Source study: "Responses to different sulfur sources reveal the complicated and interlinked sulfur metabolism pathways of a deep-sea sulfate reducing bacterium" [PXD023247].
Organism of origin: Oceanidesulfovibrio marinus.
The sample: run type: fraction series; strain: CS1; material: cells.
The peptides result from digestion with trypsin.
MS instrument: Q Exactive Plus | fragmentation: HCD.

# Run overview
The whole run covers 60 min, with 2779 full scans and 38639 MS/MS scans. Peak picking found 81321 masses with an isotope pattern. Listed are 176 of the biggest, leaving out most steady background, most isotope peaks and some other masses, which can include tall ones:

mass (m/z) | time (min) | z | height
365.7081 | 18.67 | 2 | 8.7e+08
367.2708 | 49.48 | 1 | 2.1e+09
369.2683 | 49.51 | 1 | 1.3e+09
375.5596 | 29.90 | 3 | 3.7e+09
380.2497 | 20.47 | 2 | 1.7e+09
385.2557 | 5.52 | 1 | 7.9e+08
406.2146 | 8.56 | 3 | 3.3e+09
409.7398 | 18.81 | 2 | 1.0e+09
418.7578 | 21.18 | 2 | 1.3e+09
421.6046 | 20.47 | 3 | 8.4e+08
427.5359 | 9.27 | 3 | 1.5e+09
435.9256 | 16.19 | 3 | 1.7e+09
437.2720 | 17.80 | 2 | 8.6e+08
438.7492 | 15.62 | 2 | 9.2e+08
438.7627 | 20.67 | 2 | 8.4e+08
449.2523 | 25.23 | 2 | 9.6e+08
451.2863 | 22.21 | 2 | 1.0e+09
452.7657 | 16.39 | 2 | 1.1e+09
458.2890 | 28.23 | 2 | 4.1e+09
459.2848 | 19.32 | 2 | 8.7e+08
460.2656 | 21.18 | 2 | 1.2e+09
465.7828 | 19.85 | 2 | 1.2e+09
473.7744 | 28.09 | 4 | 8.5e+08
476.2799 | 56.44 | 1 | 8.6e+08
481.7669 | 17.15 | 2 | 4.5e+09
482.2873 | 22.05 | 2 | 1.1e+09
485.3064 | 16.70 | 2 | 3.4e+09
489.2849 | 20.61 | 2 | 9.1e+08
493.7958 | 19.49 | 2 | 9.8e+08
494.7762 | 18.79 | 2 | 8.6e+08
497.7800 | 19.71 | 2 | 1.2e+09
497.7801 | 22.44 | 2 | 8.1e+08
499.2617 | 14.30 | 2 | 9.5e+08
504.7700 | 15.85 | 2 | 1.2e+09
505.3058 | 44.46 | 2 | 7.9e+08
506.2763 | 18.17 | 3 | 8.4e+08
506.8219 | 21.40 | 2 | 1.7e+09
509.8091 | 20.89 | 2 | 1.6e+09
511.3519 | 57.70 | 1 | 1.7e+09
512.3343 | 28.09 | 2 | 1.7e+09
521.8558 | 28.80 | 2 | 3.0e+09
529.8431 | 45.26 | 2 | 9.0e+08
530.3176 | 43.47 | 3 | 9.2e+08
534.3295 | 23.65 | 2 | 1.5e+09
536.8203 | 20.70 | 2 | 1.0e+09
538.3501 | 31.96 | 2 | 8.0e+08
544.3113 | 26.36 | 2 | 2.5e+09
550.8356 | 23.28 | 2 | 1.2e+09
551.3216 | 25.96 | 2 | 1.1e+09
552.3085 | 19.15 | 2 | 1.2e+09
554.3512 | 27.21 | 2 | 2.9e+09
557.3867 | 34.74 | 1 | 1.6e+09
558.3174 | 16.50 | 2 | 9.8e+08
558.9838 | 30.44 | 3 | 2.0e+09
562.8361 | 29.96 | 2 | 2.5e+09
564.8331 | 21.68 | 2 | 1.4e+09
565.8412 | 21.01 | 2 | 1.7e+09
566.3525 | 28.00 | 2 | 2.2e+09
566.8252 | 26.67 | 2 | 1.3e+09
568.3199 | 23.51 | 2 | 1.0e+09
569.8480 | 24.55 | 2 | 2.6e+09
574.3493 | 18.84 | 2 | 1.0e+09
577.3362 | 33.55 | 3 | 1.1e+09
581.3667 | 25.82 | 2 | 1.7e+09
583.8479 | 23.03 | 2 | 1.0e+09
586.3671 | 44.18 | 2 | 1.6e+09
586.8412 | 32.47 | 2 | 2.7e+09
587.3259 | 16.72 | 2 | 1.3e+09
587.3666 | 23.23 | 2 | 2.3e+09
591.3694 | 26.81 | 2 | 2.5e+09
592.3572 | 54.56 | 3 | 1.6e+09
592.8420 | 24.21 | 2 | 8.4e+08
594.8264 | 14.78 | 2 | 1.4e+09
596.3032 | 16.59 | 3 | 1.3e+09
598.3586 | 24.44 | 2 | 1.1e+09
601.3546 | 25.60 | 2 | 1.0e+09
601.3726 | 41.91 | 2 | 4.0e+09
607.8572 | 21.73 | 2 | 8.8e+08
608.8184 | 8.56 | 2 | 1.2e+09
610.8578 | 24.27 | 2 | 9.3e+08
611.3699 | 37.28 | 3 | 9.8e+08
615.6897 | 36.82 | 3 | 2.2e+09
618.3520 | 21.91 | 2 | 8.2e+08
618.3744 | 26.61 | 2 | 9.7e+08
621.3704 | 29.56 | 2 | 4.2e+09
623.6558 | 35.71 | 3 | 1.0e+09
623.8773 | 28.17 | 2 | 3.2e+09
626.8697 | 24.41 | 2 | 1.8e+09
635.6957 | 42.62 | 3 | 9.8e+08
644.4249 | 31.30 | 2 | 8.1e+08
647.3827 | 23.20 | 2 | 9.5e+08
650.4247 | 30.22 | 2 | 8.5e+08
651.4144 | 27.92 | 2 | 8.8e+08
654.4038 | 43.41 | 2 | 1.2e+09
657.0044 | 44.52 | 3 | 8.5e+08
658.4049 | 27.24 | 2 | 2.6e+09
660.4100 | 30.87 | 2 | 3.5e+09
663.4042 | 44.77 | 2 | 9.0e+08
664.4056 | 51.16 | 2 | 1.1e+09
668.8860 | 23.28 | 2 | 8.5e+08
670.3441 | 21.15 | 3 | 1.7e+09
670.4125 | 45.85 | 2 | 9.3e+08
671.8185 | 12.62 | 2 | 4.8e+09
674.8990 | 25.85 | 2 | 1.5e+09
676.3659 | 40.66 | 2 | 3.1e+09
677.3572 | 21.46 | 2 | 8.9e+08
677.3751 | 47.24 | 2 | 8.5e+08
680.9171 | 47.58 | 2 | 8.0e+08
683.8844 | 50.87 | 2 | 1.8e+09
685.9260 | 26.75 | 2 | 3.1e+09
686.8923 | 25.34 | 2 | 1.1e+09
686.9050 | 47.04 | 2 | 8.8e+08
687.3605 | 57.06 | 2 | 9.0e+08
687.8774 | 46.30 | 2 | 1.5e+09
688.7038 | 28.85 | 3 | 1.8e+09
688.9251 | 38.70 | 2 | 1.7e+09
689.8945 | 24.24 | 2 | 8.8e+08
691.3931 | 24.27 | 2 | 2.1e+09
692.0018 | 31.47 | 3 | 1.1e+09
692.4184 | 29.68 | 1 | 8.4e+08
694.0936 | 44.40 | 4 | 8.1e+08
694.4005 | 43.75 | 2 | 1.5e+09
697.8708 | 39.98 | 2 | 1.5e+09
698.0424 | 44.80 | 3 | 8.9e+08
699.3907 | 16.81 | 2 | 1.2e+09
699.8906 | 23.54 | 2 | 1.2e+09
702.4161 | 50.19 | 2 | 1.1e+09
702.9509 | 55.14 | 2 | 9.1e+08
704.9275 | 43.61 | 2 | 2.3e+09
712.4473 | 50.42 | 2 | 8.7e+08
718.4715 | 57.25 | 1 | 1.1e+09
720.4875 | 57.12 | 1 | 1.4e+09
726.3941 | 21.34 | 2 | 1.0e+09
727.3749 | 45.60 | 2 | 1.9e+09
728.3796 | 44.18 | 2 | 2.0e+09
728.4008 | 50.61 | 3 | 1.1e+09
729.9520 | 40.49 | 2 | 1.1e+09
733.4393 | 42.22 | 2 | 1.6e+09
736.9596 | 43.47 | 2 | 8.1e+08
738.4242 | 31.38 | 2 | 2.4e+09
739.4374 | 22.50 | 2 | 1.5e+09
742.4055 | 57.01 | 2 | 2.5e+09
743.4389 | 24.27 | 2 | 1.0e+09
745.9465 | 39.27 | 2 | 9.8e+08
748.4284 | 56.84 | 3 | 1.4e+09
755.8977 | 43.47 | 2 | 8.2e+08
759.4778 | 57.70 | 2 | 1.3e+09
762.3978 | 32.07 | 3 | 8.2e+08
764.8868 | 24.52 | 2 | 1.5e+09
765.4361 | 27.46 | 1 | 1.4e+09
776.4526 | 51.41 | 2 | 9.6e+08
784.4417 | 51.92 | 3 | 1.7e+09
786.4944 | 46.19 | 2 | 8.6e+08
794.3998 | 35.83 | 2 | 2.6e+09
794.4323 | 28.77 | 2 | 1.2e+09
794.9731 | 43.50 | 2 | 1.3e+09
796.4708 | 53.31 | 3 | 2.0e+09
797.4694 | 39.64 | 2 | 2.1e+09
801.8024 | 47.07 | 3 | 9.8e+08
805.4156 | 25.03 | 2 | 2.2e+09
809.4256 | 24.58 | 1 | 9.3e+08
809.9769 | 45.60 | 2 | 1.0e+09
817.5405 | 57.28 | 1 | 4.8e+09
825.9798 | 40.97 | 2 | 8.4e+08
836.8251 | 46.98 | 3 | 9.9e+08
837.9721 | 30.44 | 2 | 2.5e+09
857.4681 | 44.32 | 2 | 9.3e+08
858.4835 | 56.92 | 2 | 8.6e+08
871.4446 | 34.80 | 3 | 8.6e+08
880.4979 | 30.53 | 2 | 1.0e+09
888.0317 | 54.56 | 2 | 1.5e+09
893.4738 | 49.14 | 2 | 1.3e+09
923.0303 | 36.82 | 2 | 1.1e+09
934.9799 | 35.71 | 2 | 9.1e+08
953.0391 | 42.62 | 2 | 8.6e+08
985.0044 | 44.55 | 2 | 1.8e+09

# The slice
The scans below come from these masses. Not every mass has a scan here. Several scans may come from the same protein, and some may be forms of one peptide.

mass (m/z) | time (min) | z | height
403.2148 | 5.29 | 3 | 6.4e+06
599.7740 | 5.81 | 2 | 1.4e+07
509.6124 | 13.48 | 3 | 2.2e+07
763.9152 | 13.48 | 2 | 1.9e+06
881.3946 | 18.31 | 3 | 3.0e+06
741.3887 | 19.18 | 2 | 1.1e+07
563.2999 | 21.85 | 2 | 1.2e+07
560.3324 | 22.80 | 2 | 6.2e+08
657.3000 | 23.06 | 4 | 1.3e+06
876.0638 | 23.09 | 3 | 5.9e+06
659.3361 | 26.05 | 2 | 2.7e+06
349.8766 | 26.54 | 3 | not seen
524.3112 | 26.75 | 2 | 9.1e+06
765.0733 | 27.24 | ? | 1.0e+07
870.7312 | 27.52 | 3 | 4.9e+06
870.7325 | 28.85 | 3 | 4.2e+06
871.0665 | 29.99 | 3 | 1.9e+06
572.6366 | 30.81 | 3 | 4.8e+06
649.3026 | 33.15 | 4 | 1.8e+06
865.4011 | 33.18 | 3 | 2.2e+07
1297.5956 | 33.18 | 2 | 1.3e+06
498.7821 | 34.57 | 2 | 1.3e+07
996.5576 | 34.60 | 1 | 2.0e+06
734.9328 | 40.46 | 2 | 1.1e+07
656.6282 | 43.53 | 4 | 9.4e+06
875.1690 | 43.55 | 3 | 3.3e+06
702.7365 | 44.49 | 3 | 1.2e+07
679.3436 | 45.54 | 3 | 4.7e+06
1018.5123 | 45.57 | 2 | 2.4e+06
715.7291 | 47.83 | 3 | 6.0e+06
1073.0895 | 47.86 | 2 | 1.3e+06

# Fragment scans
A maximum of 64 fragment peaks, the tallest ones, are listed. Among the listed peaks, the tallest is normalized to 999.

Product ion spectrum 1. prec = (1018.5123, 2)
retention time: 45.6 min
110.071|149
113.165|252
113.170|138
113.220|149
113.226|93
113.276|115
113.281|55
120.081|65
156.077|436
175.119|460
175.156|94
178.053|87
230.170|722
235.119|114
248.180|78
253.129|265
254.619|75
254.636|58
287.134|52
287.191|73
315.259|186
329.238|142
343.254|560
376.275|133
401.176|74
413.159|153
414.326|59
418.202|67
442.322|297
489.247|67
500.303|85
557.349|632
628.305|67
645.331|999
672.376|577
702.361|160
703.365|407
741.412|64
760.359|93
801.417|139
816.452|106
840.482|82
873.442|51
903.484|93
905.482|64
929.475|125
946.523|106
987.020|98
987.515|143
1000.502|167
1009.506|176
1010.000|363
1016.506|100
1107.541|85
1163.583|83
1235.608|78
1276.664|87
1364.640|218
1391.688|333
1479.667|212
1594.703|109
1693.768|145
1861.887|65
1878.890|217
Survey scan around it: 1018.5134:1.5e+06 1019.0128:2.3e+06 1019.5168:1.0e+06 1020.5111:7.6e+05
Possible peptides:
1. [+229.1629]-LVDDEQSFLDNLNER (near certain)
Fragment annotation: 175.119 -> y1 | 418.202 -> y3 | 645.331 -> y5 | 760.359 -> y6 | 873.442 -> y7 | 1107.541 -> y9 | 1235.608 -> y10 | 1364.640 -> y11 | 1479.667 -> y12 | 1594.703 -> y13 | 1693.768 -> y14 | 343.254 -> b1 | 442.322 -> b2 | 557.349 -> b3 | 672.376 -> b4 | 801.417 -> b5 | 929.475 -> b6 | 1016.506 -> b7 | 1163.583 -> b8 | 1276.664 -> b9 | 1391.688 -> b10 | 1861.887 -> b14 | 287.134 -> y2-NH3 | 401.176 -> y3-NH3 | 628.305 -> y5-NH3 | 315.259 -> a1 | 414.326 -> a2 | 1009.506 -> precursor-H2O^2+ | 1010.000 -> precursor-NH3^2+ | 120.081 -> Imm-F | 230.170 -> tag ion

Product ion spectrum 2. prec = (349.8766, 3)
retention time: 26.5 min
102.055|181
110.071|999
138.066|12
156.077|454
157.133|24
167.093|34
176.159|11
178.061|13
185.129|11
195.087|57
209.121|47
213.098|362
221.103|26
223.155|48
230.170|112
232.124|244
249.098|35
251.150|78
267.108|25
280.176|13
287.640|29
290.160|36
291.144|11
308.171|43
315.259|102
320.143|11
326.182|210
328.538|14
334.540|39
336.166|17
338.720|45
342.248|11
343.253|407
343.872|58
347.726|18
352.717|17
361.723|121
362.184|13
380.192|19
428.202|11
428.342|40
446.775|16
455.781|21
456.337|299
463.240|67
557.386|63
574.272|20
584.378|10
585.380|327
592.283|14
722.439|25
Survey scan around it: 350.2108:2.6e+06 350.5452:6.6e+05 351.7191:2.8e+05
Possible peptides:
1. [+229.1629]-LLEHLGH (near certain)
Fragment annotation: 156.077 -> y1 | 213.098 -> y2 | 326.182 -> y3 | 463.240 -> y4 | 232.124 -> y4^2+ | 592.283 -> y5 | 343.253 -> b1 | 456.337 -> b2 | 585.380 -> b3 | 722.439 -> b4 | 361.723 -> b4^2+ | 446.775 -> b6^2+ | 138.066 -> y1-H2O | 195.087 -> y2-H2O | 308.171 -> y3-H2O | 574.272 -> y5-H2O | 287.640 -> y5-H2O^2+ | 352.717 -> b4-H2O^2+ | 315.259 -> a1 | 428.342 -> a2 | 557.386 -> a3 | 343.872 -> precursor-H2O^3+ | 223.155 -> internal HL-CO | 249.098 -> internal EH-H2O | 251.150 -> internal HL | 267.108 -> internal EH | 362.184 -> internal LEH-H2O | 380.192 -> internal LEH | 102.055 -> Imm-E | 110.071 -> Imm-H | 230.170 -> tag ion

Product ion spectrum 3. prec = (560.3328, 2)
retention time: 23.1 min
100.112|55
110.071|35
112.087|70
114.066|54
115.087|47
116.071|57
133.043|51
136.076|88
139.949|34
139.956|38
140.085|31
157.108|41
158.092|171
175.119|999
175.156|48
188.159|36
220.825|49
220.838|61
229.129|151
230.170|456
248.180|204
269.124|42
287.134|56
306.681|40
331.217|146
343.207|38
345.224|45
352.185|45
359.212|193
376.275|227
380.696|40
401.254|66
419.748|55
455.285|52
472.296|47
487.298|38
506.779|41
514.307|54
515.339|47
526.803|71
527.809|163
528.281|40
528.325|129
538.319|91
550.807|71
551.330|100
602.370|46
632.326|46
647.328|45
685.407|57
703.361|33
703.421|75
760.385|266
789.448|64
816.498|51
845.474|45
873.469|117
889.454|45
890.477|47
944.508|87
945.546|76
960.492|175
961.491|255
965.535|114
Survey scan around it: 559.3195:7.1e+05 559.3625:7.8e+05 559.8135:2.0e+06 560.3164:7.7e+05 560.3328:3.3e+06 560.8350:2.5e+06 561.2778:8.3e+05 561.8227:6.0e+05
Possible peptides:
1. [+229.1629]-TALSTIER (near certain)
Fragment annotation: 175.119 -> y1 | 789.448 -> y7 | 331.217 -> b1 | 515.339 -> b3 | 602.370 -> b4 | 703.421 -> b5 | 816.498 -> b6 | 945.546 -> b7 | 157.108 -> y1-H2O | 158.092 -> y1-NH3 | 287.134 -> y2-NH3 | 685.407 -> b5-H2O | 551.330 -> precursor-H2O^2+ | 112.087 -> Imm-R-NH3 | 230.170 -> tag ion
Likely also present: [+229.1629]-ELC[+57.0215]AGLAR (2+, m/z 559.81): 472.296 -> b2 | 487.298 -> y5 | 632.326 -> b3 | 647.328 -> y6 | 703.361 -> b4 | 760.385 -> b5 | 873.469 -> b6 | 944.508 -> b7

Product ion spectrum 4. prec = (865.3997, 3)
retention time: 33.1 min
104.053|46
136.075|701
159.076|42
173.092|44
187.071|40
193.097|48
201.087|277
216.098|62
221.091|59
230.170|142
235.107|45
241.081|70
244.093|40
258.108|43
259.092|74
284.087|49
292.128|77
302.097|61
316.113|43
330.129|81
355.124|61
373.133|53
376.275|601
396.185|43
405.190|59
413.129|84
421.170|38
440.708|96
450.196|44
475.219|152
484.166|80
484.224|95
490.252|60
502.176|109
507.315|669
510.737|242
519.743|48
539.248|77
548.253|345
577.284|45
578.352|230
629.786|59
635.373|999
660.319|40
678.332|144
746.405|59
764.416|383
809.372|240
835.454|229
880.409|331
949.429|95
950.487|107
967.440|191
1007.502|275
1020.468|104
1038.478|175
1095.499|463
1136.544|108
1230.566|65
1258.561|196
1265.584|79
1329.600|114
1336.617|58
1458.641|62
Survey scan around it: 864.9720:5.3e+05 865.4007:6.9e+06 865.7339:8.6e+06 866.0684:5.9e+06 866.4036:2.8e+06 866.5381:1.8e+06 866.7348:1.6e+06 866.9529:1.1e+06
Possible peptides:
1. [+229.1629]-MESTMASAGYAEEGDAEGAMK[+229.1629] (near certain)
Fragment annotation: 376.275 -> y1 | 507.315 -> y2 | 578.352 -> y3 | 635.373 -> y4 | 764.416 -> y5 | 835.454 -> y6 | 950.487 -> y7 | 1007.502 -> y8 | 1136.544 -> y9 | 1265.584 -> y10 | 1336.617 -> y11 | 490.252 -> b2 | 577.284 -> b3 | 678.332 -> b4 | 809.372 -> b5 | 880.409 -> b6 | 967.440 -> b7 | 1038.478 -> b8 | 1095.499 -> b9 | 1258.561 -> b10 | 1329.600 -> b11 | 1458.641 -> b12 | 746.405 -> y5-H2O | 660.319 -> b4-H2O | 949.429 -> b7-H2O | 1020.468 -> b8-H2O | 1230.566 -> a10 | 159.076 -> internal AS | 173.092 -> internal AE-CO | 187.071 -> internal EG | 193.097 -> internal GY-CO | 201.087 -> internal AE | 216.098 -> internal SAG | 221.091 -> internal GY | 235.107 -> internal YA | 241.081 -> internal EE-H2O | 244.093 -> internal GDA | 258.108 -> internal AEG | 259.092 -> internal EE | 284.087 -> internal EGD-H2O | 292.128 -> internal AGY | 302.097 -> internal EGD | 316.113 -> internal EEG | 330.129 -> internal AEE | 373.133 -> internal EGDA | 421.170 -> internal GYAE | 104.053 -> Imm-M | 136.075 -> Imm-Y | 230.170 -> tag ion

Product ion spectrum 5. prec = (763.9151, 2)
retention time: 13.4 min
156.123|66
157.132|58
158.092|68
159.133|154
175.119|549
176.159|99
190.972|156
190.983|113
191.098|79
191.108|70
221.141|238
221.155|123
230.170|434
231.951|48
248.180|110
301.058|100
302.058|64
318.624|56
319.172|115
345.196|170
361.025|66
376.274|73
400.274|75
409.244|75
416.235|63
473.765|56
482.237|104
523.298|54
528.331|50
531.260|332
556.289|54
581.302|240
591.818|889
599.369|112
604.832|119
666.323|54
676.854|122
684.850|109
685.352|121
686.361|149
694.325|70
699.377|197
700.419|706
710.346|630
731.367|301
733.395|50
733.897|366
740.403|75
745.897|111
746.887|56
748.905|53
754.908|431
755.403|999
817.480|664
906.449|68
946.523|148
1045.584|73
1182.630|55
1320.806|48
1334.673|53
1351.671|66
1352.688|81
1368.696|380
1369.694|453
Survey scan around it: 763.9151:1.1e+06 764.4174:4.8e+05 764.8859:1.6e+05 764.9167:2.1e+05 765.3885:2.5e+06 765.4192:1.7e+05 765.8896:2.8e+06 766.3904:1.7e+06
Possible peptides:
1. [+229.1629]-DK[+229.1629]DEVYGSR (near certain)
Fragment annotation: 175.119 -> y1 | 319.172 -> y3 | 482.237 -> y4 | 581.302 -> y5 | 710.346 -> y6 | 1182.630 -> y8 | 591.818 -> y8^2+ | 345.196 -> b1 | 817.480 -> b3 | 946.523 -> b4 | 473.765 -> b4^2+ | 1045.584 -> b5 | 523.298 -> b5^2+ | 604.832 -> b6^2+ | 676.854 -> b8^2+ | 158.092 -> y1-NH3 | 754.908 -> precursor-H2O^2+ | 755.403 -> precursor-NH3^2+ | 230.170 -> tag ion

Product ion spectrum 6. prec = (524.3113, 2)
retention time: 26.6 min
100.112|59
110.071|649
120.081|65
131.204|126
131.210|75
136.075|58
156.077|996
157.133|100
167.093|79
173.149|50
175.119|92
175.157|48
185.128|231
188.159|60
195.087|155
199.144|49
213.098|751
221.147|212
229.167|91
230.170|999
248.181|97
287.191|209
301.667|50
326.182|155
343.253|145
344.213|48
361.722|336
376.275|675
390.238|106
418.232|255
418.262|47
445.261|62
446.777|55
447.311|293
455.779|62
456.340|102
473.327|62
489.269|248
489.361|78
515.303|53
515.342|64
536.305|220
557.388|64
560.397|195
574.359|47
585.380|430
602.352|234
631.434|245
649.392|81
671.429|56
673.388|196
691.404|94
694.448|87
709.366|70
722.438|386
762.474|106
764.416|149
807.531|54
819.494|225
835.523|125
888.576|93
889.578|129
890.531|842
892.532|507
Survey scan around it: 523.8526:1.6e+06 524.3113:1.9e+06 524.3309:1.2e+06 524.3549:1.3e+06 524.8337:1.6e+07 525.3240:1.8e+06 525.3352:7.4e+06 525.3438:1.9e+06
Same neutral mass as scan 2, at another charge and at about the same time. Recurring here: that scan's b2, b3, b4, b4^2+, b6^2+, y1, y2 and y3.
Possible peptides:
1. [+229.1629]-LLEHLGH (near certain)
Fragment annotation: 156.077 -> y1 | 213.098 -> y2 | 326.182 -> y3 | 343.253 -> b1 | 456.340 -> b2 | 585.380 -> b3 | 722.438 -> b4 | 361.722 -> b4^2+ | 835.523 -> b5 | 418.262 -> b5^2+ | 446.777 -> b6^2+ | 195.087 -> y2-H2O | 557.388 -> a3 | 694.448 -> a4 | 807.531 -> a5 | 515.303 -> precursor-H2O^2+ | 110.071 -> Imm-H | 230.170 -> tag ion

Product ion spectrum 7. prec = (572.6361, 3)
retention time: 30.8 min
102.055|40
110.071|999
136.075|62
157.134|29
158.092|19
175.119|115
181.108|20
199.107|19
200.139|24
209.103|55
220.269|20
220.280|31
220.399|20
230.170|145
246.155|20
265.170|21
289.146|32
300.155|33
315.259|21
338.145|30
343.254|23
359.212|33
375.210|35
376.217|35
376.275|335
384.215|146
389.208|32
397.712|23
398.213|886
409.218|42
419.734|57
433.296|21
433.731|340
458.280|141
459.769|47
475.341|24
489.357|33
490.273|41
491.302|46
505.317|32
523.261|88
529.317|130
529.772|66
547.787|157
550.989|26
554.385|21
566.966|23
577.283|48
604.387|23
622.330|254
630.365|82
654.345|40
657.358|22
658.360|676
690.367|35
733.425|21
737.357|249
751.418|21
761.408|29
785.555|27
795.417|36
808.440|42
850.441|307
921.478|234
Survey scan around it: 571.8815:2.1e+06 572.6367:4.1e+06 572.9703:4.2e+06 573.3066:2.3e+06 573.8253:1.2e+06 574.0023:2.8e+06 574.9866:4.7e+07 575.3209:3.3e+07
Possible peptides:
1. [+229.1629]-IDAEHALDVNYAR (near certain)
Fragment annotation: 175.119 -> y1 | 246.155 -> y2 | 409.218 -> y3 | 523.261 -> y4 | 622.330 -> y5 | 737.357 -> y6 | 850.441 -> y7 | 921.478 -> y8 | 529.772 -> y9^2+ | 343.254 -> b1 | 458.280 -> b2 | 529.317 -> b3 | 658.360 -> b4 | 795.417 -> b5 | 398.213 -> b5^2+ | 433.731 -> b6^2+ | 490.273 -> b7^2+ | 547.787 -> b8^2+ | 654.345 -> b10^2+ | 158.092 -> y1-NH3 | 389.208 -> b5-H2O^2+ | 315.259 -> a1 | 630.365 -> a4 | 181.108 -> internal HA-CO | 209.103 -> internal HA | 300.155 -> internal ALD | 338.145 -> internal AEH | 102.055 -> Imm-E | 110.071 -> Imm-H | 136.075 -> Imm-Y | 230.170 -> tag ion

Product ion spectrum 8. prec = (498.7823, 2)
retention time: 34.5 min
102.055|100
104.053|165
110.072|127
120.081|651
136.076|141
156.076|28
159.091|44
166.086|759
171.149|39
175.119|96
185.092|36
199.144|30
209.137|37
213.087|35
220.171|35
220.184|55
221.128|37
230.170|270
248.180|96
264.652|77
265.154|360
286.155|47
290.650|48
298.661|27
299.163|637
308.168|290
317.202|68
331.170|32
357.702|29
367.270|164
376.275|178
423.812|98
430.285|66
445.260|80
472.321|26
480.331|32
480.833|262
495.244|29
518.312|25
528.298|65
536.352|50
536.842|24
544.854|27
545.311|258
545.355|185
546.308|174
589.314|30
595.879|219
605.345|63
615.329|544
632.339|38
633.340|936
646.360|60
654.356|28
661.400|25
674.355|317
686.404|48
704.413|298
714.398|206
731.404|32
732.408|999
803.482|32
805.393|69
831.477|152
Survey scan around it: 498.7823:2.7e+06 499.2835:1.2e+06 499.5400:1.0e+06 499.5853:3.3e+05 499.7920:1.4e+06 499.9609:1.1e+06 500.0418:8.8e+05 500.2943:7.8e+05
Possible peptides:
1. [+229.1629]-SQTSVVF (near certain)
Fragment annotation: 166.086 -> y1 | 265.154 -> y2 | 317.202 -> b1 | 445.260 -> b2 | 546.308 -> b3 | 633.340 -> b4 | 732.408 -> b5 | 831.477 -> b6 | 528.298 -> b3-H2O | 615.329 -> b4-H2O | 714.398 -> b5-H2O | 518.312 -> a3 | 605.345 -> a4 | 704.413 -> a5 | 803.482 -> a6 | 171.149 -> internal VV-CO | 199.144 -> internal VV | 120.081 -> Imm-F | 230.170 -> tag ion

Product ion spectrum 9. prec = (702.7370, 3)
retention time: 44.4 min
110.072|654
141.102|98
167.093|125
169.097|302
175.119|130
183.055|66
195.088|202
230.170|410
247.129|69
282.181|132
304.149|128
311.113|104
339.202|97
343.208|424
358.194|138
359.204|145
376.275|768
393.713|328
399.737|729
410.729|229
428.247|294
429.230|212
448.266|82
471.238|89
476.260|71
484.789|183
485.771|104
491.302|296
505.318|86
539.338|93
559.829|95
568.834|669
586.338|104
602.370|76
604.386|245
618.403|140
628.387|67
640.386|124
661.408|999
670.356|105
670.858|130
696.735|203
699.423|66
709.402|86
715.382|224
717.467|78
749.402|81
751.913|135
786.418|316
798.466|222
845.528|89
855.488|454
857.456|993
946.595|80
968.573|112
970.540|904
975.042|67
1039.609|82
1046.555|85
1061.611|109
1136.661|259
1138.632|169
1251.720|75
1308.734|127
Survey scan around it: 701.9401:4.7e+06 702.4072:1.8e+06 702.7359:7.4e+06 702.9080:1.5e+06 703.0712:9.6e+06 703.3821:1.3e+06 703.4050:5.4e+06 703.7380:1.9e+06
Possible peptides:
1. [+229.1629]-ENLEAALPALGHGLDK[+229.1629] (near certain)
Fragment annotation: 376.275 -> y1 | 491.302 -> y2 | 604.386 -> y3 | 661.408 -> y4 | 798.466 -> y5 | 399.737 -> y5^2+ | 855.488 -> y6 | 428.247 -> y6^2+ | 968.573 -> y7 | 484.789 -> y7^2+ | 1039.609 -> y8 | 1136.661 -> y9 | 568.834 -> y9^2+ | 586.338 -> b3 | 715.382 -> b4 | 786.418 -> b5 | 857.456 -> b6 | 970.540 -> b7 | 1138.632 -> b9 | 1251.720 -> b10 | 1308.734 -> b11 | 751.913 -> b13^2+ | 559.829 -> y9-H2O^2+ | 696.735 -> precursor-H2O^3+ | 141.102 -> internal PA-CO | 167.093 -> internal GH-CO | 169.097 -> internal PA | 195.088 -> internal GH | 282.181 -> internal ALP | 339.202 -> internal PALG | 476.260 -> internal PALGH | 110.072 -> Imm-H | 230.170 -> tag ion

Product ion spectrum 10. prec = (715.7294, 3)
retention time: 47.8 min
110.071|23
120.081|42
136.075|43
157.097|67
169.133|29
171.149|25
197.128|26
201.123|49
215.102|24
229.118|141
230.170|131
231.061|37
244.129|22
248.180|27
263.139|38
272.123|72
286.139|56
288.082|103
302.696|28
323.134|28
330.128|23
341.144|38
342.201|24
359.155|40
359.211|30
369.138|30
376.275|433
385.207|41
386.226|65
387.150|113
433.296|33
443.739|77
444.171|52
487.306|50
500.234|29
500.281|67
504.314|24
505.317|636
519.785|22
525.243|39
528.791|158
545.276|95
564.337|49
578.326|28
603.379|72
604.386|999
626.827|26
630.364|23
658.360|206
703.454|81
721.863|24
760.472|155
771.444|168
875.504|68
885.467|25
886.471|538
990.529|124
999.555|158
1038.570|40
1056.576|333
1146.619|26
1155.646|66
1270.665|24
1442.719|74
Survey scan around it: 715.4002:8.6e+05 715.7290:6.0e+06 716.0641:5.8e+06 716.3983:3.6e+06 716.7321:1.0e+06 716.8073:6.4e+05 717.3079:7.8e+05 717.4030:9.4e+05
Possible peptides:
1. [+229.1629]-EGELLDLGVDN[+0.9840]GVVEK[+229.1629] (near certain)
Fragment annotation: 376.275 -> y1 | 505.317 -> y2 | 604.386 -> y3 | 302.696 -> y3^2+ | 703.454 -> y4 | 760.472 -> y5 | 875.504 -> y6 | 990.529 -> y7 | 1146.619 -> y9 | 359.211 -> b1 | 545.276 -> b3 | 658.360 -> b4 | 771.444 -> b5 | 886.471 -> b6 | 999.555 -> b7 | 1056.576 -> b8 | 1155.646 -> b9 | 1270.665 -> b10 | 1442.719 -> b12 | 487.306 -> y2-H2O | 885.467 -> y15-NH3^2+ | 1038.570 -> b8-H2O | 630.364 -> a4 | 157.097 -> internal GV | 201.123 -> internal LD-CO | 215.102 -> internal VD | 229.118 -> internal LD | 231.061 -> internal DN[+0.9840] | 272.123 -> internal GVD | 286.139 -> internal DLG | 288.082 -> internal DN[+0.9840]G | 330.128 -> internal VDN[+0.9840] | 342.201 -> internal LLD | 385.207 -> internal DLGV | 387.150 -> internal GVDN[+0.9840] | 230.170 -> tag ion

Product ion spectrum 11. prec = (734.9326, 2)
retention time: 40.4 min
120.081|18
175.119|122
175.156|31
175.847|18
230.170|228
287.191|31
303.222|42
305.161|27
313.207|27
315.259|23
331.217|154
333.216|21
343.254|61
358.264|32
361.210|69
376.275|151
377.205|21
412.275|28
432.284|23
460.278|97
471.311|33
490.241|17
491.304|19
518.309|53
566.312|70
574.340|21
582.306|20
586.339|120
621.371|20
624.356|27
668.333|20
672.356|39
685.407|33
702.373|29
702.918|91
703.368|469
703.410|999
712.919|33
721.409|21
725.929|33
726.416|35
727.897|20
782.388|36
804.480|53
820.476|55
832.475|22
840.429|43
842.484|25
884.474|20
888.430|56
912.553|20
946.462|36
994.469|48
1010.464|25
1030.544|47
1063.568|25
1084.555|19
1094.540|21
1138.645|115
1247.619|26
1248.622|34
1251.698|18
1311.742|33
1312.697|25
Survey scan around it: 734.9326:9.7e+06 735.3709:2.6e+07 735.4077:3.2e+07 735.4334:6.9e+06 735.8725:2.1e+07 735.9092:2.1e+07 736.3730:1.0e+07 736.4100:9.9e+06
Possible peptides:
1. [+229.1629]-TPEALTPILER (very likely)
Fragment annotation: 175.119 -> y1 | 912.553 -> y8 | 1138.645 -> y10 | 331.217 -> b1 | 842.484 -> b6 | 303.222 -> a1 | 725.929 -> precursor-H2O^2+ | 726.416 -> precursor-NH3^2+ | 230.170 -> tag ion

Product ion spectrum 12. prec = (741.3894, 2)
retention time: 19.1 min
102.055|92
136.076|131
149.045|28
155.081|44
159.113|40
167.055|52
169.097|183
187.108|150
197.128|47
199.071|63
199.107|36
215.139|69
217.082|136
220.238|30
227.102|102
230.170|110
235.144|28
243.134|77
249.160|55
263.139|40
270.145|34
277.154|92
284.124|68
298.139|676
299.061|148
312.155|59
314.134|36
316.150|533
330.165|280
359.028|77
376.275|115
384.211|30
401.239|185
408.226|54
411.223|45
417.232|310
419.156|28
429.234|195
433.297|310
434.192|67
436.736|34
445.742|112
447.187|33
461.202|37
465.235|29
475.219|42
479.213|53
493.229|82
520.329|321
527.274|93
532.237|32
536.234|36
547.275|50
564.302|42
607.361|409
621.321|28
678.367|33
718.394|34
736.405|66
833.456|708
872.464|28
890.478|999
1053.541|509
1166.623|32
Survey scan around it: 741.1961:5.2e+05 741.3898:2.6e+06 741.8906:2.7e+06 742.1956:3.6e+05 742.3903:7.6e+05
Possible peptides:
1. VSEIYGPESSGK[+229.1629] (near certain)
Fragment annotation: 376.275 -> y1 | 433.297 -> y2 | 520.329 -> y3 | 607.361 -> y4 | 736.405 -> y5 | 833.456 -> y6 | 417.232 -> y6^2+ | 890.478 -> y7 | 445.742 -> y7^2+ | 1053.541 -> y8 | 527.274 -> y8^2+ | 1166.623 -> y9 | 187.108 -> b2 | 316.150 -> b3 | 429.234 -> b4 | 718.394 -> y5-H2O | 408.226 -> y6-H2O^2+ | 872.464 -> y7-H2O | 436.736 -> y7-H2O^2+ | 169.097 -> b2-H2O | 298.139 -> b3-H2O | 411.223 -> b4-H2O | 159.113 -> a2 | 401.239 -> a4 | 155.081 -> internal GP | 199.071 -> internal SE-H2O | 199.107 -> internal PE-CO | 215.139 -> internal EI-CO | 217.082 -> internal SE | 227.102 -> internal PE | 243.134 -> internal EI | 249.160 -> internal IY-CO | 277.154 -> internal IY | 284.124 -> internal GPE | 312.155 -> internal SEI-H2O | 314.134 -> internal PES | 330.165 -> internal SEI | 447.187 -> internal YGPE | 493.229 -> internal SEIY | 102.055 -> Imm-E | 136.076 -> Imm-Y | 230.170 -> tag ion

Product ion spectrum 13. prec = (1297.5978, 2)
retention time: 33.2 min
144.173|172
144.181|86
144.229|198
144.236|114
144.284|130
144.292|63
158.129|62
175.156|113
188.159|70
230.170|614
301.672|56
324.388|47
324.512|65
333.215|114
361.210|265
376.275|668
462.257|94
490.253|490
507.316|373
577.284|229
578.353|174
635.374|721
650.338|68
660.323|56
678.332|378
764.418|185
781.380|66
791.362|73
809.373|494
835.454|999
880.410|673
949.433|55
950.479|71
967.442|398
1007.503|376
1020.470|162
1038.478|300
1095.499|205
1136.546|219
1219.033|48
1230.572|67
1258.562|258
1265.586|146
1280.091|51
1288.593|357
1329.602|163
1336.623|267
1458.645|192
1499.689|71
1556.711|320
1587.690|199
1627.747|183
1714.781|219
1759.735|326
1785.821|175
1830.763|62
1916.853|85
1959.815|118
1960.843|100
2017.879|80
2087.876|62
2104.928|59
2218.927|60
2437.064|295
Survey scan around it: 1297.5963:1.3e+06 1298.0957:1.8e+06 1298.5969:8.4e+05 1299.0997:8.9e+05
Same neutral mass as scan 4, in a different charge state and at about the same time. Recurring here: that scan's y4, y5, y6, y7, y8, y9, y10 and y11.
Possible peptides:
1. [+229.1629]-MESTMASAGYAEEGDAEGAMK[+229.1629] (near certain)
Fragment annotation: 376.275 -> y1 | 507.316 -> y2 | 578.353 -> y3 | 635.374 -> y4 | 764.418 -> y5 | 835.454 -> y6 | 950.479 -> y7 | 1007.503 -> y8 | 1136.546 -> y9 | 1265.586 -> y10 | 1336.623 -> y11 | 1499.689 -> y12 | 1556.711 -> y13 | 1627.747 -> y14 | 1714.781 -> y15 | 1785.821 -> y16 | 1916.853 -> y17 | 2104.928 -> y19 | 361.210 -> b1 | 490.253 -> b2 | 577.284 -> b3 | 678.332 -> b4 | 809.373 -> b5 | 880.410 -> b6 | 967.442 -> b7 | 1038.478 -> b8 | 1095.499 -> b9 | 1258.562 -> b10 | 1329.602 -> b11 | 1458.645 -> b12 | 1587.690 -> b13 | 1759.735 -> b15 | 1830.763 -> b16 | 1959.815 -> b17 | 2087.876 -> b19 | 2218.927 -> b20 | 660.323 -> b4-H2O | 791.362 -> b5-H2O | 949.433 -> b7-H2O | 1020.470 -> b8-H2O | 333.215 -> a1 | 462.257 -> a2 | 650.338 -> a4 | 781.380 -> a5 | 1230.572 -> a10 | 1288.593 -> precursor-H2O^2+ | 230.170 -> tag ion

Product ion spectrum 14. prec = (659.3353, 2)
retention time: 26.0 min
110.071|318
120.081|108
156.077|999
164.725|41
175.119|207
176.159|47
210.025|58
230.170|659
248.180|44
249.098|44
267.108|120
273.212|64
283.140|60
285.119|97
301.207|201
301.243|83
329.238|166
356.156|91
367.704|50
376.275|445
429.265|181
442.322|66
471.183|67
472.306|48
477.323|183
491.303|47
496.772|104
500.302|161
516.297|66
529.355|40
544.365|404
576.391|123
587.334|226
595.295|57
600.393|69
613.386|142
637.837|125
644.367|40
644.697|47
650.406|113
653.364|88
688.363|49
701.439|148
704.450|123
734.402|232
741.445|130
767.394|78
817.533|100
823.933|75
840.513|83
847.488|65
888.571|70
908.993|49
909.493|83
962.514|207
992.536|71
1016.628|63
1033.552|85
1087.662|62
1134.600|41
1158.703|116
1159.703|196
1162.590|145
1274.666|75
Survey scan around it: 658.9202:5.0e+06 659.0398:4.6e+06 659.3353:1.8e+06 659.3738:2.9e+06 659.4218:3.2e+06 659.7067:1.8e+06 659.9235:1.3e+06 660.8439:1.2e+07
Possible peptides:
1. [+229.1629]-GGTAAFIDAEH (near certain)
Fragment annotation: 156.077 -> y1 | 285.119 -> y2 | 356.156 -> y3 | 471.183 -> y4 | 516.297 -> b4 | 587.334 -> b5 | 734.402 -> b6 | 847.488 -> b7 | 962.514 -> b8 | 1033.552 -> b9 | 1162.590 -> b10 | 267.108 -> y2-H2O | 1134.600 -> a10 | 110.071 -> Imm-H | 120.081 -> Imm-F | 230.170 -> tag ion

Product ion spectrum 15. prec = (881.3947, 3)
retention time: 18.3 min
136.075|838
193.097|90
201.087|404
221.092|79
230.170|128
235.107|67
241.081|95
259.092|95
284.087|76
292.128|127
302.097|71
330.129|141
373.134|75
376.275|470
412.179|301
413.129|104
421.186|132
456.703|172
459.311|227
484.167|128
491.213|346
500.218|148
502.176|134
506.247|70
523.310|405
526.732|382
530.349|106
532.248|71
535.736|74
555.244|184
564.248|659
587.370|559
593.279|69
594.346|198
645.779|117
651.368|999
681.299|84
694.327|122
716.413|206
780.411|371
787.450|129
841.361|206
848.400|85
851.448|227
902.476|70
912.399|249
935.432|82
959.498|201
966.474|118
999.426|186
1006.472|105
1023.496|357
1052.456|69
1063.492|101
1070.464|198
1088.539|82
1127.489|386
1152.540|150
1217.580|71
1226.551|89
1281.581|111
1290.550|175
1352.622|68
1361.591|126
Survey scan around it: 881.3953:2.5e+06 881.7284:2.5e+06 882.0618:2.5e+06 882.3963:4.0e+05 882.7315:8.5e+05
Possible peptides:
1. [+229.1629]-M[+31.9898]ESTMASAGYAEEGDAEGAM[+15.9949]K[+229.1629] (toss-up)
2. [+229.1629]-MESTM[+31.9898]ASAGYAEEGDAEGAM[+15.9949]K[+229.1629] (long shot)
The doubt is over which residue is modified.
Fragment annotation, assuming the first: 376.275 -> y1 | 523.310 -> y2 | 594.346 -> y3 | 651.368 -> y4 | 780.411 -> y5 | 851.448 -> y6 | 966.474 -> y7 | 1023.496 -> y8 | 1152.540 -> y9 | 1281.581 -> y10 | 1352.622 -> y11 | 841.361 -> b5 | 912.399 -> b6 | 999.426 -> b7 | 1070.464 -> b8 | 1127.489 -> b9 | 1290.550 -> b10 | 1361.591 -> b11 | 459.311 -> y2-CH4SO | 530.349 -> y3-CH4SO | 587.370 -> y4-CH4SO | 716.413 -> y5-CH4SO | 787.450 -> y6-CH4SO | 902.476 -> y7-CH4SO | 959.498 -> y8-CH4SO | 1006.472 -> y8-NH3 | 1088.539 -> y9-CH4SO | 1217.580 -> y10-CH4SO | 1052.456 -> b8-H2O | 193.097 -> internal GY-CO | 201.087 -> internal AE | 221.092 -> internal GY | 235.107 -> internal YA | 241.081 -> internal EE-H2O | 259.092 -> internal EE | 284.087 -> internal EGD-H2O | 292.128 -> internal AGY | 302.097 -> internal EGD | 330.129 -> internal AEE | 373.134 -> internal EGDA | 136.075 -> Imm-Y | 230.170 -> tag ion

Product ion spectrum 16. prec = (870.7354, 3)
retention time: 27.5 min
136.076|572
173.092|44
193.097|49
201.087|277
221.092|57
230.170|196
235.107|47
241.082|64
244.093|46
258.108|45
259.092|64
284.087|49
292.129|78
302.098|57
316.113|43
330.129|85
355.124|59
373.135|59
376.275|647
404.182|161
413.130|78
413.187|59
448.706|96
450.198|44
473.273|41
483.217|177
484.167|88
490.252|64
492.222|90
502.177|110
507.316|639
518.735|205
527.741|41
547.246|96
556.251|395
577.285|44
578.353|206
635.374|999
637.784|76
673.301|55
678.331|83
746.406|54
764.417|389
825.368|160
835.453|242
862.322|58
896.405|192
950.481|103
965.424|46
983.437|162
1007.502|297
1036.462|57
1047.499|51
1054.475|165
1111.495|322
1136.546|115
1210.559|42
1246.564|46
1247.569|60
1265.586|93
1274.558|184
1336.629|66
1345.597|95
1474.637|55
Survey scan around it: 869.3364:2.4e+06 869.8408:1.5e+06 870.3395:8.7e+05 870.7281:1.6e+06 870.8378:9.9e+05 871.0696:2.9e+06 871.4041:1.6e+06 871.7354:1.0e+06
Against scan 13, this peptide measures about 16.00 Da heavier. Recurring here: that scan's y4, y5, y6, y7, y8, y9, y10 and y11. Moved by the same mass: scan 13's b5 to 825.368, b6 to 896.405, b7 to 983.437, b8 to 1054.475, b9 to 1111.495.
Possible peptides:
1. [+229.1629]-MESTM[+15.9949]ASAGYAEEGDAEGAMK[+229.1629] (near certain)
Fragment annotation: 376.275 -> y1 | 507.316 -> y2 | 578.353 -> y3 | 635.374 -> y4 | 764.417 -> y5 | 835.453 -> y6 | 950.481 -> y7 | 1007.502 -> y8 | 1136.546 -> y9 | 1265.586 -> y10 | 1336.629 -> y11 | 490.252 -> b2 | 577.285 -> b3 | 678.331 -> b4 | 825.368 -> b5 | 896.405 -> b6 | 983.437 -> b7 | 1054.475 -> b8 | 1111.495 -> b9 | 1274.558 -> b10 | 1345.597 -> b11 | 1474.637 -> b12 | 746.406 -> y5-H2O | 1247.569 -> y10-H2O | 965.424 -> b7-H2O | 1036.462 -> b8-H2O | 1047.499 -> b9-CH4SO | 1210.559 -> b10-CH4SO | 1246.564 -> a10 | 173.092 -> internal AE-CO | 193.097 -> internal GY-CO | 201.087 -> internal AE | 221.092 -> internal GY | 235.107 -> internal YA | 241.082 -> internal EE-H2O | 244.093 -> internal GDA | 258.108 -> internal AEG | 259.092 -> internal EE | 284.087 -> internal EGD-H2O | 292.129 -> internal AGY | 302.098 -> internal EGD | 316.113 -> internal EEG | 330.129 -> internal AEE | 373.135 -> internal EGDA | 136.076 -> Imm-Y | 230.170 -> tag ion

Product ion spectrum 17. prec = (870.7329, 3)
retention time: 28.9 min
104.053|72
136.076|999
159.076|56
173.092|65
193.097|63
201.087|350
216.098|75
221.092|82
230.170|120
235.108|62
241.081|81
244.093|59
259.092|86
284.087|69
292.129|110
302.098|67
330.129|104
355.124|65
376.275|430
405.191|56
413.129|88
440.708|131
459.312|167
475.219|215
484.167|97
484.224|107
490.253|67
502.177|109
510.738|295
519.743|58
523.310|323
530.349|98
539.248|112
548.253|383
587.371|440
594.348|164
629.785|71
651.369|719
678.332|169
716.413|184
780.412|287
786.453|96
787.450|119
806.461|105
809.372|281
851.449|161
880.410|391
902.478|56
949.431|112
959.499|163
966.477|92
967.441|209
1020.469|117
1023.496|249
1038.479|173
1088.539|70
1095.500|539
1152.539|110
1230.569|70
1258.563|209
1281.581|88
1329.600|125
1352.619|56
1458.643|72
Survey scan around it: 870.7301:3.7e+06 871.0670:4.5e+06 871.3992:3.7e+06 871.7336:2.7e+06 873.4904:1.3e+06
The same precursor as scan 16. A modification may sit on another residue here, which would move the fragments between the two sites. Recurring here: that scan's b2, b4 and y1.
Possible peptides:
1. [+229.1629]-MESTMASAGYAEEGDAEGAM[+15.9949]K[+229.1629] (near certain)
Fragment annotation: 376.275 -> y1 | 523.310 -> y2 | 594.348 -> y3 | 651.369 -> y4 | 780.412 -> y5 | 851.449 -> y6 | 966.477 -> y7 | 1023.496 -> y8 | 1152.539 -> y9 | 1281.581 -> y10 | 1352.619 -> y11 | 490.253 -> b2 | 678.332 -> b4 | 809.372 -> b5 | 880.410 -> b6 | 967.441 -> b7 | 1038.479 -> b8 | 1095.500 -> b9 | 1258.563 -> b10 | 1329.600 -> b11 | 1458.643 -> b12 | 459.312 -> y2-CH4SO | 530.349 -> y3-CH4SO | 587.371 -> y4-CH4SO | 716.413 -> y5-CH4SO | 787.450 -> y6-CH4SO | 902.478 -> y7-CH4SO | 959.499 -> y8-CH4SO | 1088.539 -> y9-CH4SO | 949.431 -> b7-H2O | 1020.469 -> b8-H2O | 1230.569 -> a10 | 159.076 -> internal AS | 173.092 -> internal AE-CO | 193.097 -> internal GY-CO | 201.087 -> internal AE | 216.098 -> internal SAG | 221.092 -> internal GY | 235.108 -> internal YA | 241.081 -> internal EE-H2O | 244.093 -> internal GDA | 259.092 -> internal EE | 284.087 -> internal EGD-H2O | 292.129 -> internal AGY | 302.098 -> internal EGD | 330.129 -> internal AEE | 104.053 -> Imm-M | 136.076 -> Imm-Y | 230.170 -> tag ion

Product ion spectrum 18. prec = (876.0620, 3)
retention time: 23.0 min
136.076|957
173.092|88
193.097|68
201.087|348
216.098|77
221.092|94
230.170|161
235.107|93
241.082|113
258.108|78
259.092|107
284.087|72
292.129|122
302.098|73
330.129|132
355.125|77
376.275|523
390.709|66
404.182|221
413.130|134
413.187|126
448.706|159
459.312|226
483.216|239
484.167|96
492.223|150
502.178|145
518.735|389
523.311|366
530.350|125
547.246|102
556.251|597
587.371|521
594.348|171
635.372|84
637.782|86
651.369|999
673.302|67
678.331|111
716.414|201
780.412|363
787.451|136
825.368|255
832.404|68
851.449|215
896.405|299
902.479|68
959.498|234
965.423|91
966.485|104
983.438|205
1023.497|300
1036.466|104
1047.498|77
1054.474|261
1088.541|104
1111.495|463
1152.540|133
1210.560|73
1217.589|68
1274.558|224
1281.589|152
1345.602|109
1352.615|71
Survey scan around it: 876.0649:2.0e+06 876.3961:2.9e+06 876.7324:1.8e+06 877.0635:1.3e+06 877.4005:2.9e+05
Relative to scan 16, this peptide measures about 15.98 Da heavier. Recurring here: scan 16's b5, b6, b7, b8, b9, b10, b11 and y1. Moved by the same mass: that scan's y4 to 651.369, y5 to 780.412, y6 to 851.449, y8 to 1023.497, y9 to 1152.540.
Possible peptides:
1. [+229.1629]-MESTM[+15.9949]ASAGYAEEGDAEGAM[+15.9949]K[+229.1629] (very likely)
Fragment annotation: 376.275 -> y1 | 523.311 -> y2 | 594.348 -> y3 | 651.369 -> y4 | 780.412 -> y5 | 390.709 -> y5^2+ | 851.449 -> y6 | 1023.497 -> y8 | 1152.540 -> y9 | 1281.589 -> y10 | 1352.615 -> y11 | 678.331 -> b4 | 825.368 -> b5 | 896.405 -> b6 | 983.438 -> b7 | 1054.474 -> b8 | 1111.495 -> b9 | 1274.558 -> b10 | 1345.602 -> b11 | 459.312 -> y2-CH4SO | 530.350 -> y3-CH4SO | 587.371 -> y4-CH4SO | 716.414 -> y5-CH4SO | 787.451 -> y6-CH4SO | 902.479 -> y7-CH4SO | 959.498 -> y8-CH4SO | 1088.541 -> y9-CH4SO | 1217.589 -> y10-CH4SO | 832.404 -> b6-CH4SO | 965.423 -> b7-H2O | 1036.466 -> b8-H2O | 1047.498 -> b9-CH4SO | 1210.560 -> b10-CH4SO | 173.092 -> internal AE-CO | 193.097 -> internal GY-CO | 201.087 -> internal AE | 216.098 -> internal SAG | 221.092 -> internal GY | 235.107 -> internal YA | 241.082 -> internal EE-H2O | 258.108 -> internal AEG | 259.092 -> internal EE | 284.087 -> internal EGD-H2O | 292.129 -> internal AGY | 302.098 -> internal EGD | 330.129 -> internal AEE | 136.076 -> Imm-Y | 230.170 -> tag ion

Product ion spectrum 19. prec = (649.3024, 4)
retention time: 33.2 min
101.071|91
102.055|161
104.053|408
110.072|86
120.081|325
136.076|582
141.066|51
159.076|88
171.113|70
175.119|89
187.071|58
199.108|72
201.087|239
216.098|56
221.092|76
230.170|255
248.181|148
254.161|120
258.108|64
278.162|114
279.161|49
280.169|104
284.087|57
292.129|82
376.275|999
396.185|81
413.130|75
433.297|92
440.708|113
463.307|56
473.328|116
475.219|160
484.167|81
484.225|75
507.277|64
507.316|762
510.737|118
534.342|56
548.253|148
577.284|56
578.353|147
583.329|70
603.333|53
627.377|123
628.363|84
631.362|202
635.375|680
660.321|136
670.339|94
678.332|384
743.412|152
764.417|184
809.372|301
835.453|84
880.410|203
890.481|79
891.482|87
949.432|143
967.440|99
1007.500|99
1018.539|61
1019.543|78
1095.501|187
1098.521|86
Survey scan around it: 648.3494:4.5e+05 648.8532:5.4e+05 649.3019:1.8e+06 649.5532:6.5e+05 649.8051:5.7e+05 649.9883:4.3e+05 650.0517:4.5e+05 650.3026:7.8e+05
Same neutral mass as scan 13, at another charge and at about the same time. The peaks in common include scan 13's b9, y1, y2, y3, y4, y5, y6 and y8.
Possible peptides:
1. [+229.1629]-MESTMASAGYAEEGDAEGAMK[+229.1629] (near certain)
Fragment annotation: 376.275 -> y1 | 507.316 -> y2 | 254.161 -> y2^2+ | 578.353 -> y3 | 635.375 -> y4 | 764.417 -> y5 | 835.453 -> y6 | 1007.500 -> y8 | 577.284 -> b3 | 678.332 -> b4 | 809.372 -> b5 | 880.410 -> b6 | 967.440 -> b7 | 1095.501 -> b9 | 660.321 -> b4-H2O | 949.432 -> b7-H2O | 141.066 -> internal AS-H2O | 159.076 -> internal AS | 187.071 -> internal EG | 201.087 -> internal AE | 216.098 -> internal SAG | 221.092 -> internal GY | 258.108 -> internal AEG | 292.129 -> internal AGY | 102.055 -> Imm-E | 104.053 -> Imm-M | 136.076 -> Imm-Y | 230.170 -> tag ion

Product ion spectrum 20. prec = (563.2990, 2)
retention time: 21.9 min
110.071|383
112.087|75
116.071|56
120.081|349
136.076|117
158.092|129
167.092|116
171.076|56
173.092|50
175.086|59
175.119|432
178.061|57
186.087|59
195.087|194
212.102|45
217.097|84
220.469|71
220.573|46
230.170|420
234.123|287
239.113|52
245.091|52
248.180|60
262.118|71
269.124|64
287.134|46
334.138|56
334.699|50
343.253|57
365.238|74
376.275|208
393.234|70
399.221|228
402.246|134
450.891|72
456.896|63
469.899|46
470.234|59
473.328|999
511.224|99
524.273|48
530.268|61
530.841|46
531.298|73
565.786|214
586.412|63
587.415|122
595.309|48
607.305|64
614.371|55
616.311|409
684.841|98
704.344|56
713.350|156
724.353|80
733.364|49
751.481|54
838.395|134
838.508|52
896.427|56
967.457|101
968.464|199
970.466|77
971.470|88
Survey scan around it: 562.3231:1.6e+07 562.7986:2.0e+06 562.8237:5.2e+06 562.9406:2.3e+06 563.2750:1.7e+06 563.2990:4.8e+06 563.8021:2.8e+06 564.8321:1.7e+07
Possible peptides:
1. [+229.1629]-YMAEGGLR (near certain)
Fragment annotation: 175.119 -> y1 | 402.246 -> y4 | 733.364 -> y7 | 393.234 -> b1 | 524.273 -> b2 | 595.309 -> b3 | 724.353 -> b4 | 838.395 -> b6 | 158.092 -> y1-NH3 | 365.238 -> a1 | 112.087 -> Imm-R-NH3 | 136.076 -> Imm-Y | 230.170 -> tag ion

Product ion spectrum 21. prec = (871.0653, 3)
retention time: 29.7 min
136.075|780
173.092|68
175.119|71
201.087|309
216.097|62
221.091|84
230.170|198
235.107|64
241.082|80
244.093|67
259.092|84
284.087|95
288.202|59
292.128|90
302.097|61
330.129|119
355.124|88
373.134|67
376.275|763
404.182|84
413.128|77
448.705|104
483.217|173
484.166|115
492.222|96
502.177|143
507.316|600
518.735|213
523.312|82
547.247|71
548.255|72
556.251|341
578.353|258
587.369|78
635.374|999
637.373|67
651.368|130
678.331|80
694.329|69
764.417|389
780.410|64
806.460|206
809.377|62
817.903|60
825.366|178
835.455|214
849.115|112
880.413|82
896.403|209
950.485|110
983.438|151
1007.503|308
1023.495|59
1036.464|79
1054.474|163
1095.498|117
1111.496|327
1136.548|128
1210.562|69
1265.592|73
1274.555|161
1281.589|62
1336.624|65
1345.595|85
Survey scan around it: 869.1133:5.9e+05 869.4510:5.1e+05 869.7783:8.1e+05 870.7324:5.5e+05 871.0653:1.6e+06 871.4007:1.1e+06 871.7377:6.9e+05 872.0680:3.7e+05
Possible peptides:
1. [+229.1629]-M[+15.9949]ESTMASAGYAEEGDAEGAMK[+229.1629] isolated at M+1 (likely)
2. [+229.1629]-MESTM[+15.9949]ASAGYAEEGDAEGAMK[+229.1629] isolated at M+1 (long shot)
The doubt is over which residue is modified.
Fragment annotation, assuming the first: 376.275 -> y1 | 507.316 -> y2 | 578.353 -> y3 | 635.374 -> y4 | 764.417 -> y5 | 835.455 -> y6 | 950.485 -> y7 | 1007.503 -> y8 | 1136.548 -> y9 | 1265.592 -> y10 | 1336.624 -> y11 | 694.329 -> b4 | 825.366 -> b5 | 896.403 -> b6 | 983.438 -> b7 | 1054.474 -> b8 | 1111.496 -> b9 | 1274.555 -> b10 | 1345.595 -> b11 | 1036.464 -> b8-H2O | 1210.562 -> b10-CH4SO | 173.092 -> internal AE-CO | 201.087 -> internal AE | 216.097 -> internal SAG | 221.091 -> internal GY | 235.107 -> internal YA | 241.082 -> internal EE-H2O | 244.093 -> internal GDA | 259.092 -> internal EE | 284.087 -> internal EGD-H2O | 292.128 -> internal AGY | 302.097 -> internal EGD | 330.129 -> internal AEE | 373.134 -> internal EGDA | 136.075 -> Imm-Y | 230.170 -> tag ion

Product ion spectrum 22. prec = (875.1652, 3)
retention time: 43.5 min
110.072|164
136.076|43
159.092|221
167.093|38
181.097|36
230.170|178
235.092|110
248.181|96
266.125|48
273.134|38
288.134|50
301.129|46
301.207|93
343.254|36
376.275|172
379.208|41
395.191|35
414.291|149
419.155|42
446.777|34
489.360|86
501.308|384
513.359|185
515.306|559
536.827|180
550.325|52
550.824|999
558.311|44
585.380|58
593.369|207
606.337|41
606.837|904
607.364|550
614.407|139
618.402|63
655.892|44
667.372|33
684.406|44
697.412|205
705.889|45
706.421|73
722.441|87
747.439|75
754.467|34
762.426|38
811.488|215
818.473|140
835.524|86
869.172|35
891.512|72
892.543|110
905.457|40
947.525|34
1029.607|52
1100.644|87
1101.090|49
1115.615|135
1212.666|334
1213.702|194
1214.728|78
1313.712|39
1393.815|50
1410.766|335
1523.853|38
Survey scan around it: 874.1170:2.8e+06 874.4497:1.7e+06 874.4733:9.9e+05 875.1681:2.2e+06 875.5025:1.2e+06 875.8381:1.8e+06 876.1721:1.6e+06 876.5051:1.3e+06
Relative to scan 6, this peptide measures about 1575.87 Da heavier. Recurring here: that scan's b1, b3, b4, b5 and b6^2+.
Possible peptides:
1. [+229.1629]-LLEHLGHALPTPPAEAEELK[+229.1629] (near certain)
Fragment annotation: 376.275 -> y1 | 489.360 -> y2 | 618.402 -> y3 | 747.439 -> y4 | 947.525 -> y6 | 1115.615 -> y8 | 558.311 -> y8^2+ | 1212.666 -> y9 | 606.837 -> y9^2+ | 1313.712 -> y10 | 1410.766 -> y11 | 705.889 -> y11^2+ | 1523.853 -> y12 | 762.426 -> y12^2+ | 343.254 -> b1 | 585.380 -> b3 | 722.441 -> b4 | 835.524 -> b5 | 892.543 -> b6 | 446.777 -> b6^2+ | 1029.607 -> b7 | 515.306 -> b7^2+ | 1100.644 -> b8 | 550.824 -> b8^2+ | 607.364 -> b9^2+ | 655.892 -> b10^2+ | 706.421 -> b11^2+ | 1393.815 -> b11-H2O | 697.412 -> b11-H2O^2+ | 266.125 -> internal GHA | 379.208 -> internal LGHA | 395.191 -> internal PPAE | 110.072 -> Imm-H | 230.170 -> tag ion

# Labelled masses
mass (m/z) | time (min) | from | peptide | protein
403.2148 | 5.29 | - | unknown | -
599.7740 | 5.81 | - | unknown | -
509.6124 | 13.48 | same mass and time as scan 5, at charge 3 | [+229.1629]-DK[+229.1629]DEVYGSR | recA
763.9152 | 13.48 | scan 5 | [+229.1629]-DK[+229.1629]DEVYGSR | recA
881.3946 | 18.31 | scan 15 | [+229.1629]-M[+31.9898]ESTMASAGYAEEGDAEGAM[+15.9949]K[+229.1629] (site uncertain) | Response regulatory domain-containing protein (A0A6P1ZCV0)
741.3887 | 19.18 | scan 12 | VSEIYGPESSGK[+229.1629] | recA
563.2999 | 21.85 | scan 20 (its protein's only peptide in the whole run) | [+229.1629]-YMAEGGLR | Uncharacterized protein (A0A6P1ZPL1) (rests on one peptide)
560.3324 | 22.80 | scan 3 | [+229.1629]-TALSTIER | recA
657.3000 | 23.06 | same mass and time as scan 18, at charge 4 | [+229.1629]-MESTM[+15.9949]ASAGYAEEGDAEGAM[+15.9949]K[+229.1629] | Response regulatory domain-containing protein (A0A6P1ZCV0)
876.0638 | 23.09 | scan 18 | [+229.1629]-MESTM[+15.9949]ASAGYAEEGDAEGAM[+15.9949]K[+229.1629] | Response regulatory domain-containing protein (A0A6P1ZCV0)
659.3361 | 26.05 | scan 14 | [+229.1629]-GGTAAFIDAEH | recA
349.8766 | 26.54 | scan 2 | [+229.1629]-LLEHLGH | recA
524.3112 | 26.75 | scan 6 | [+229.1629]-LLEHLGH | recA
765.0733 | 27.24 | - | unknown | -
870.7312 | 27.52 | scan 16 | [+229.1629]-MESTM[+15.9949]ASAGYAEEGDAEGAMK[+229.1629] | Response regulatory domain-containing protein (A0A6P1ZCV0)
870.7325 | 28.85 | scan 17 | [+229.1629]-MESTMASAGYAEEGDAEGAM[+15.9949]K[+229.1629] | Response regulatory domain-containing protein (A0A6P1ZCV0)
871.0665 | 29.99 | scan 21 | [+229.1629]-M[+15.9949]ESTMASAGYAEEGDAEGAMK[+229.1629] isolated at M+1 (site uncertain) | Response regulatory domain-containing protein (A0A6P1ZCV0)
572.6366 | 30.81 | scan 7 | [+229.1629]-IDAEHALDVNYAR | recA
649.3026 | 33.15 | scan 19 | [+229.1629]-MESTMASAGYAEEGDAEGAMK[+229.1629] | Response regulatory domain-containing protein (A0A6P1ZCV0)
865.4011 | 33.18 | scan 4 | [+229.1629]-MESTMASAGYAEEGDAEGAMK[+229.1629] | Response regulatory domain-containing protein (A0A6P1ZCV0)
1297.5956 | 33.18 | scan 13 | [+229.1629]-MESTMASAGYAEEGDAEGAMK[+229.1629] | Response regulatory domain-containing protein (A0A6P1ZCV0)
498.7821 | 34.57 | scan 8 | [+229.1629]-SQTSVVF | recA
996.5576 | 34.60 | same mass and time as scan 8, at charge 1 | [+229.1629]-SQTSVVF | recA
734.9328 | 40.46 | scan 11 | [+229.1629]-TPEALTPILER | Molybdopterin adenylyltransferase (A0A6P1ZM72)
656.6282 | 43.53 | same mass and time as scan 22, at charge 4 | [+229.1629]-LLEHLGHALPTPPAEAEELK[+229.1629] | recA
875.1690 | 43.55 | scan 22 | [+229.1629]-LLEHLGHALPTPPAEAEELK[+229.1629] | recA
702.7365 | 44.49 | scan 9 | [+229.1629]-ENLEAALPALGHGLDK[+229.1629] | Molybdopterin adenylyltransferase (A0A6P1ZM72)
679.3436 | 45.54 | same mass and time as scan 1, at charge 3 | [+229.1629]-LVDDEQSFLDNLNER | Response regulatory domain-containing protein (A0A6P1ZCV0)
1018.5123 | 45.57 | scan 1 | [+229.1629]-LVDDEQSFLDNLNER | Response regulatory domain-containing protein (A0A6P1ZCV0)
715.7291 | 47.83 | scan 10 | [+229.1629]-EGELLDLGVDN[+0.9840]GVVEK[+229.1629] | recA
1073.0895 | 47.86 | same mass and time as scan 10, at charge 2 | [+229.1629]-EGELLDLGVDN[+0.9840]GVVEK[+229.1629] | recA

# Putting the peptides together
- Scans 1, 4, 13, 15, 16, 17, 18, 19 and 21: 2 peptides of Response regulatory domain-containing protein (DQK91_19360, A0A6P1ZCV0). These scans cover residues 9-23 and 121-141 of its 151 residues.
- Scans 2, 3, 5, 6, 7, 8, 10, 12, 14 and 22: 9 peptides of Protein RecA (recA, A0ABX6NL52). These scans cover residues 18-25, 67-78, 93-111, 191-197, 240-248, 278-293 and 330-349 of its 355 residues.
- Scans 9 and 11: 2 peptides of Molybdopterin adenylyltransferase (DQK91_01535, A0A6P1ZM72). These scans cover residues 151-161 and 208-223 of its 234 residues.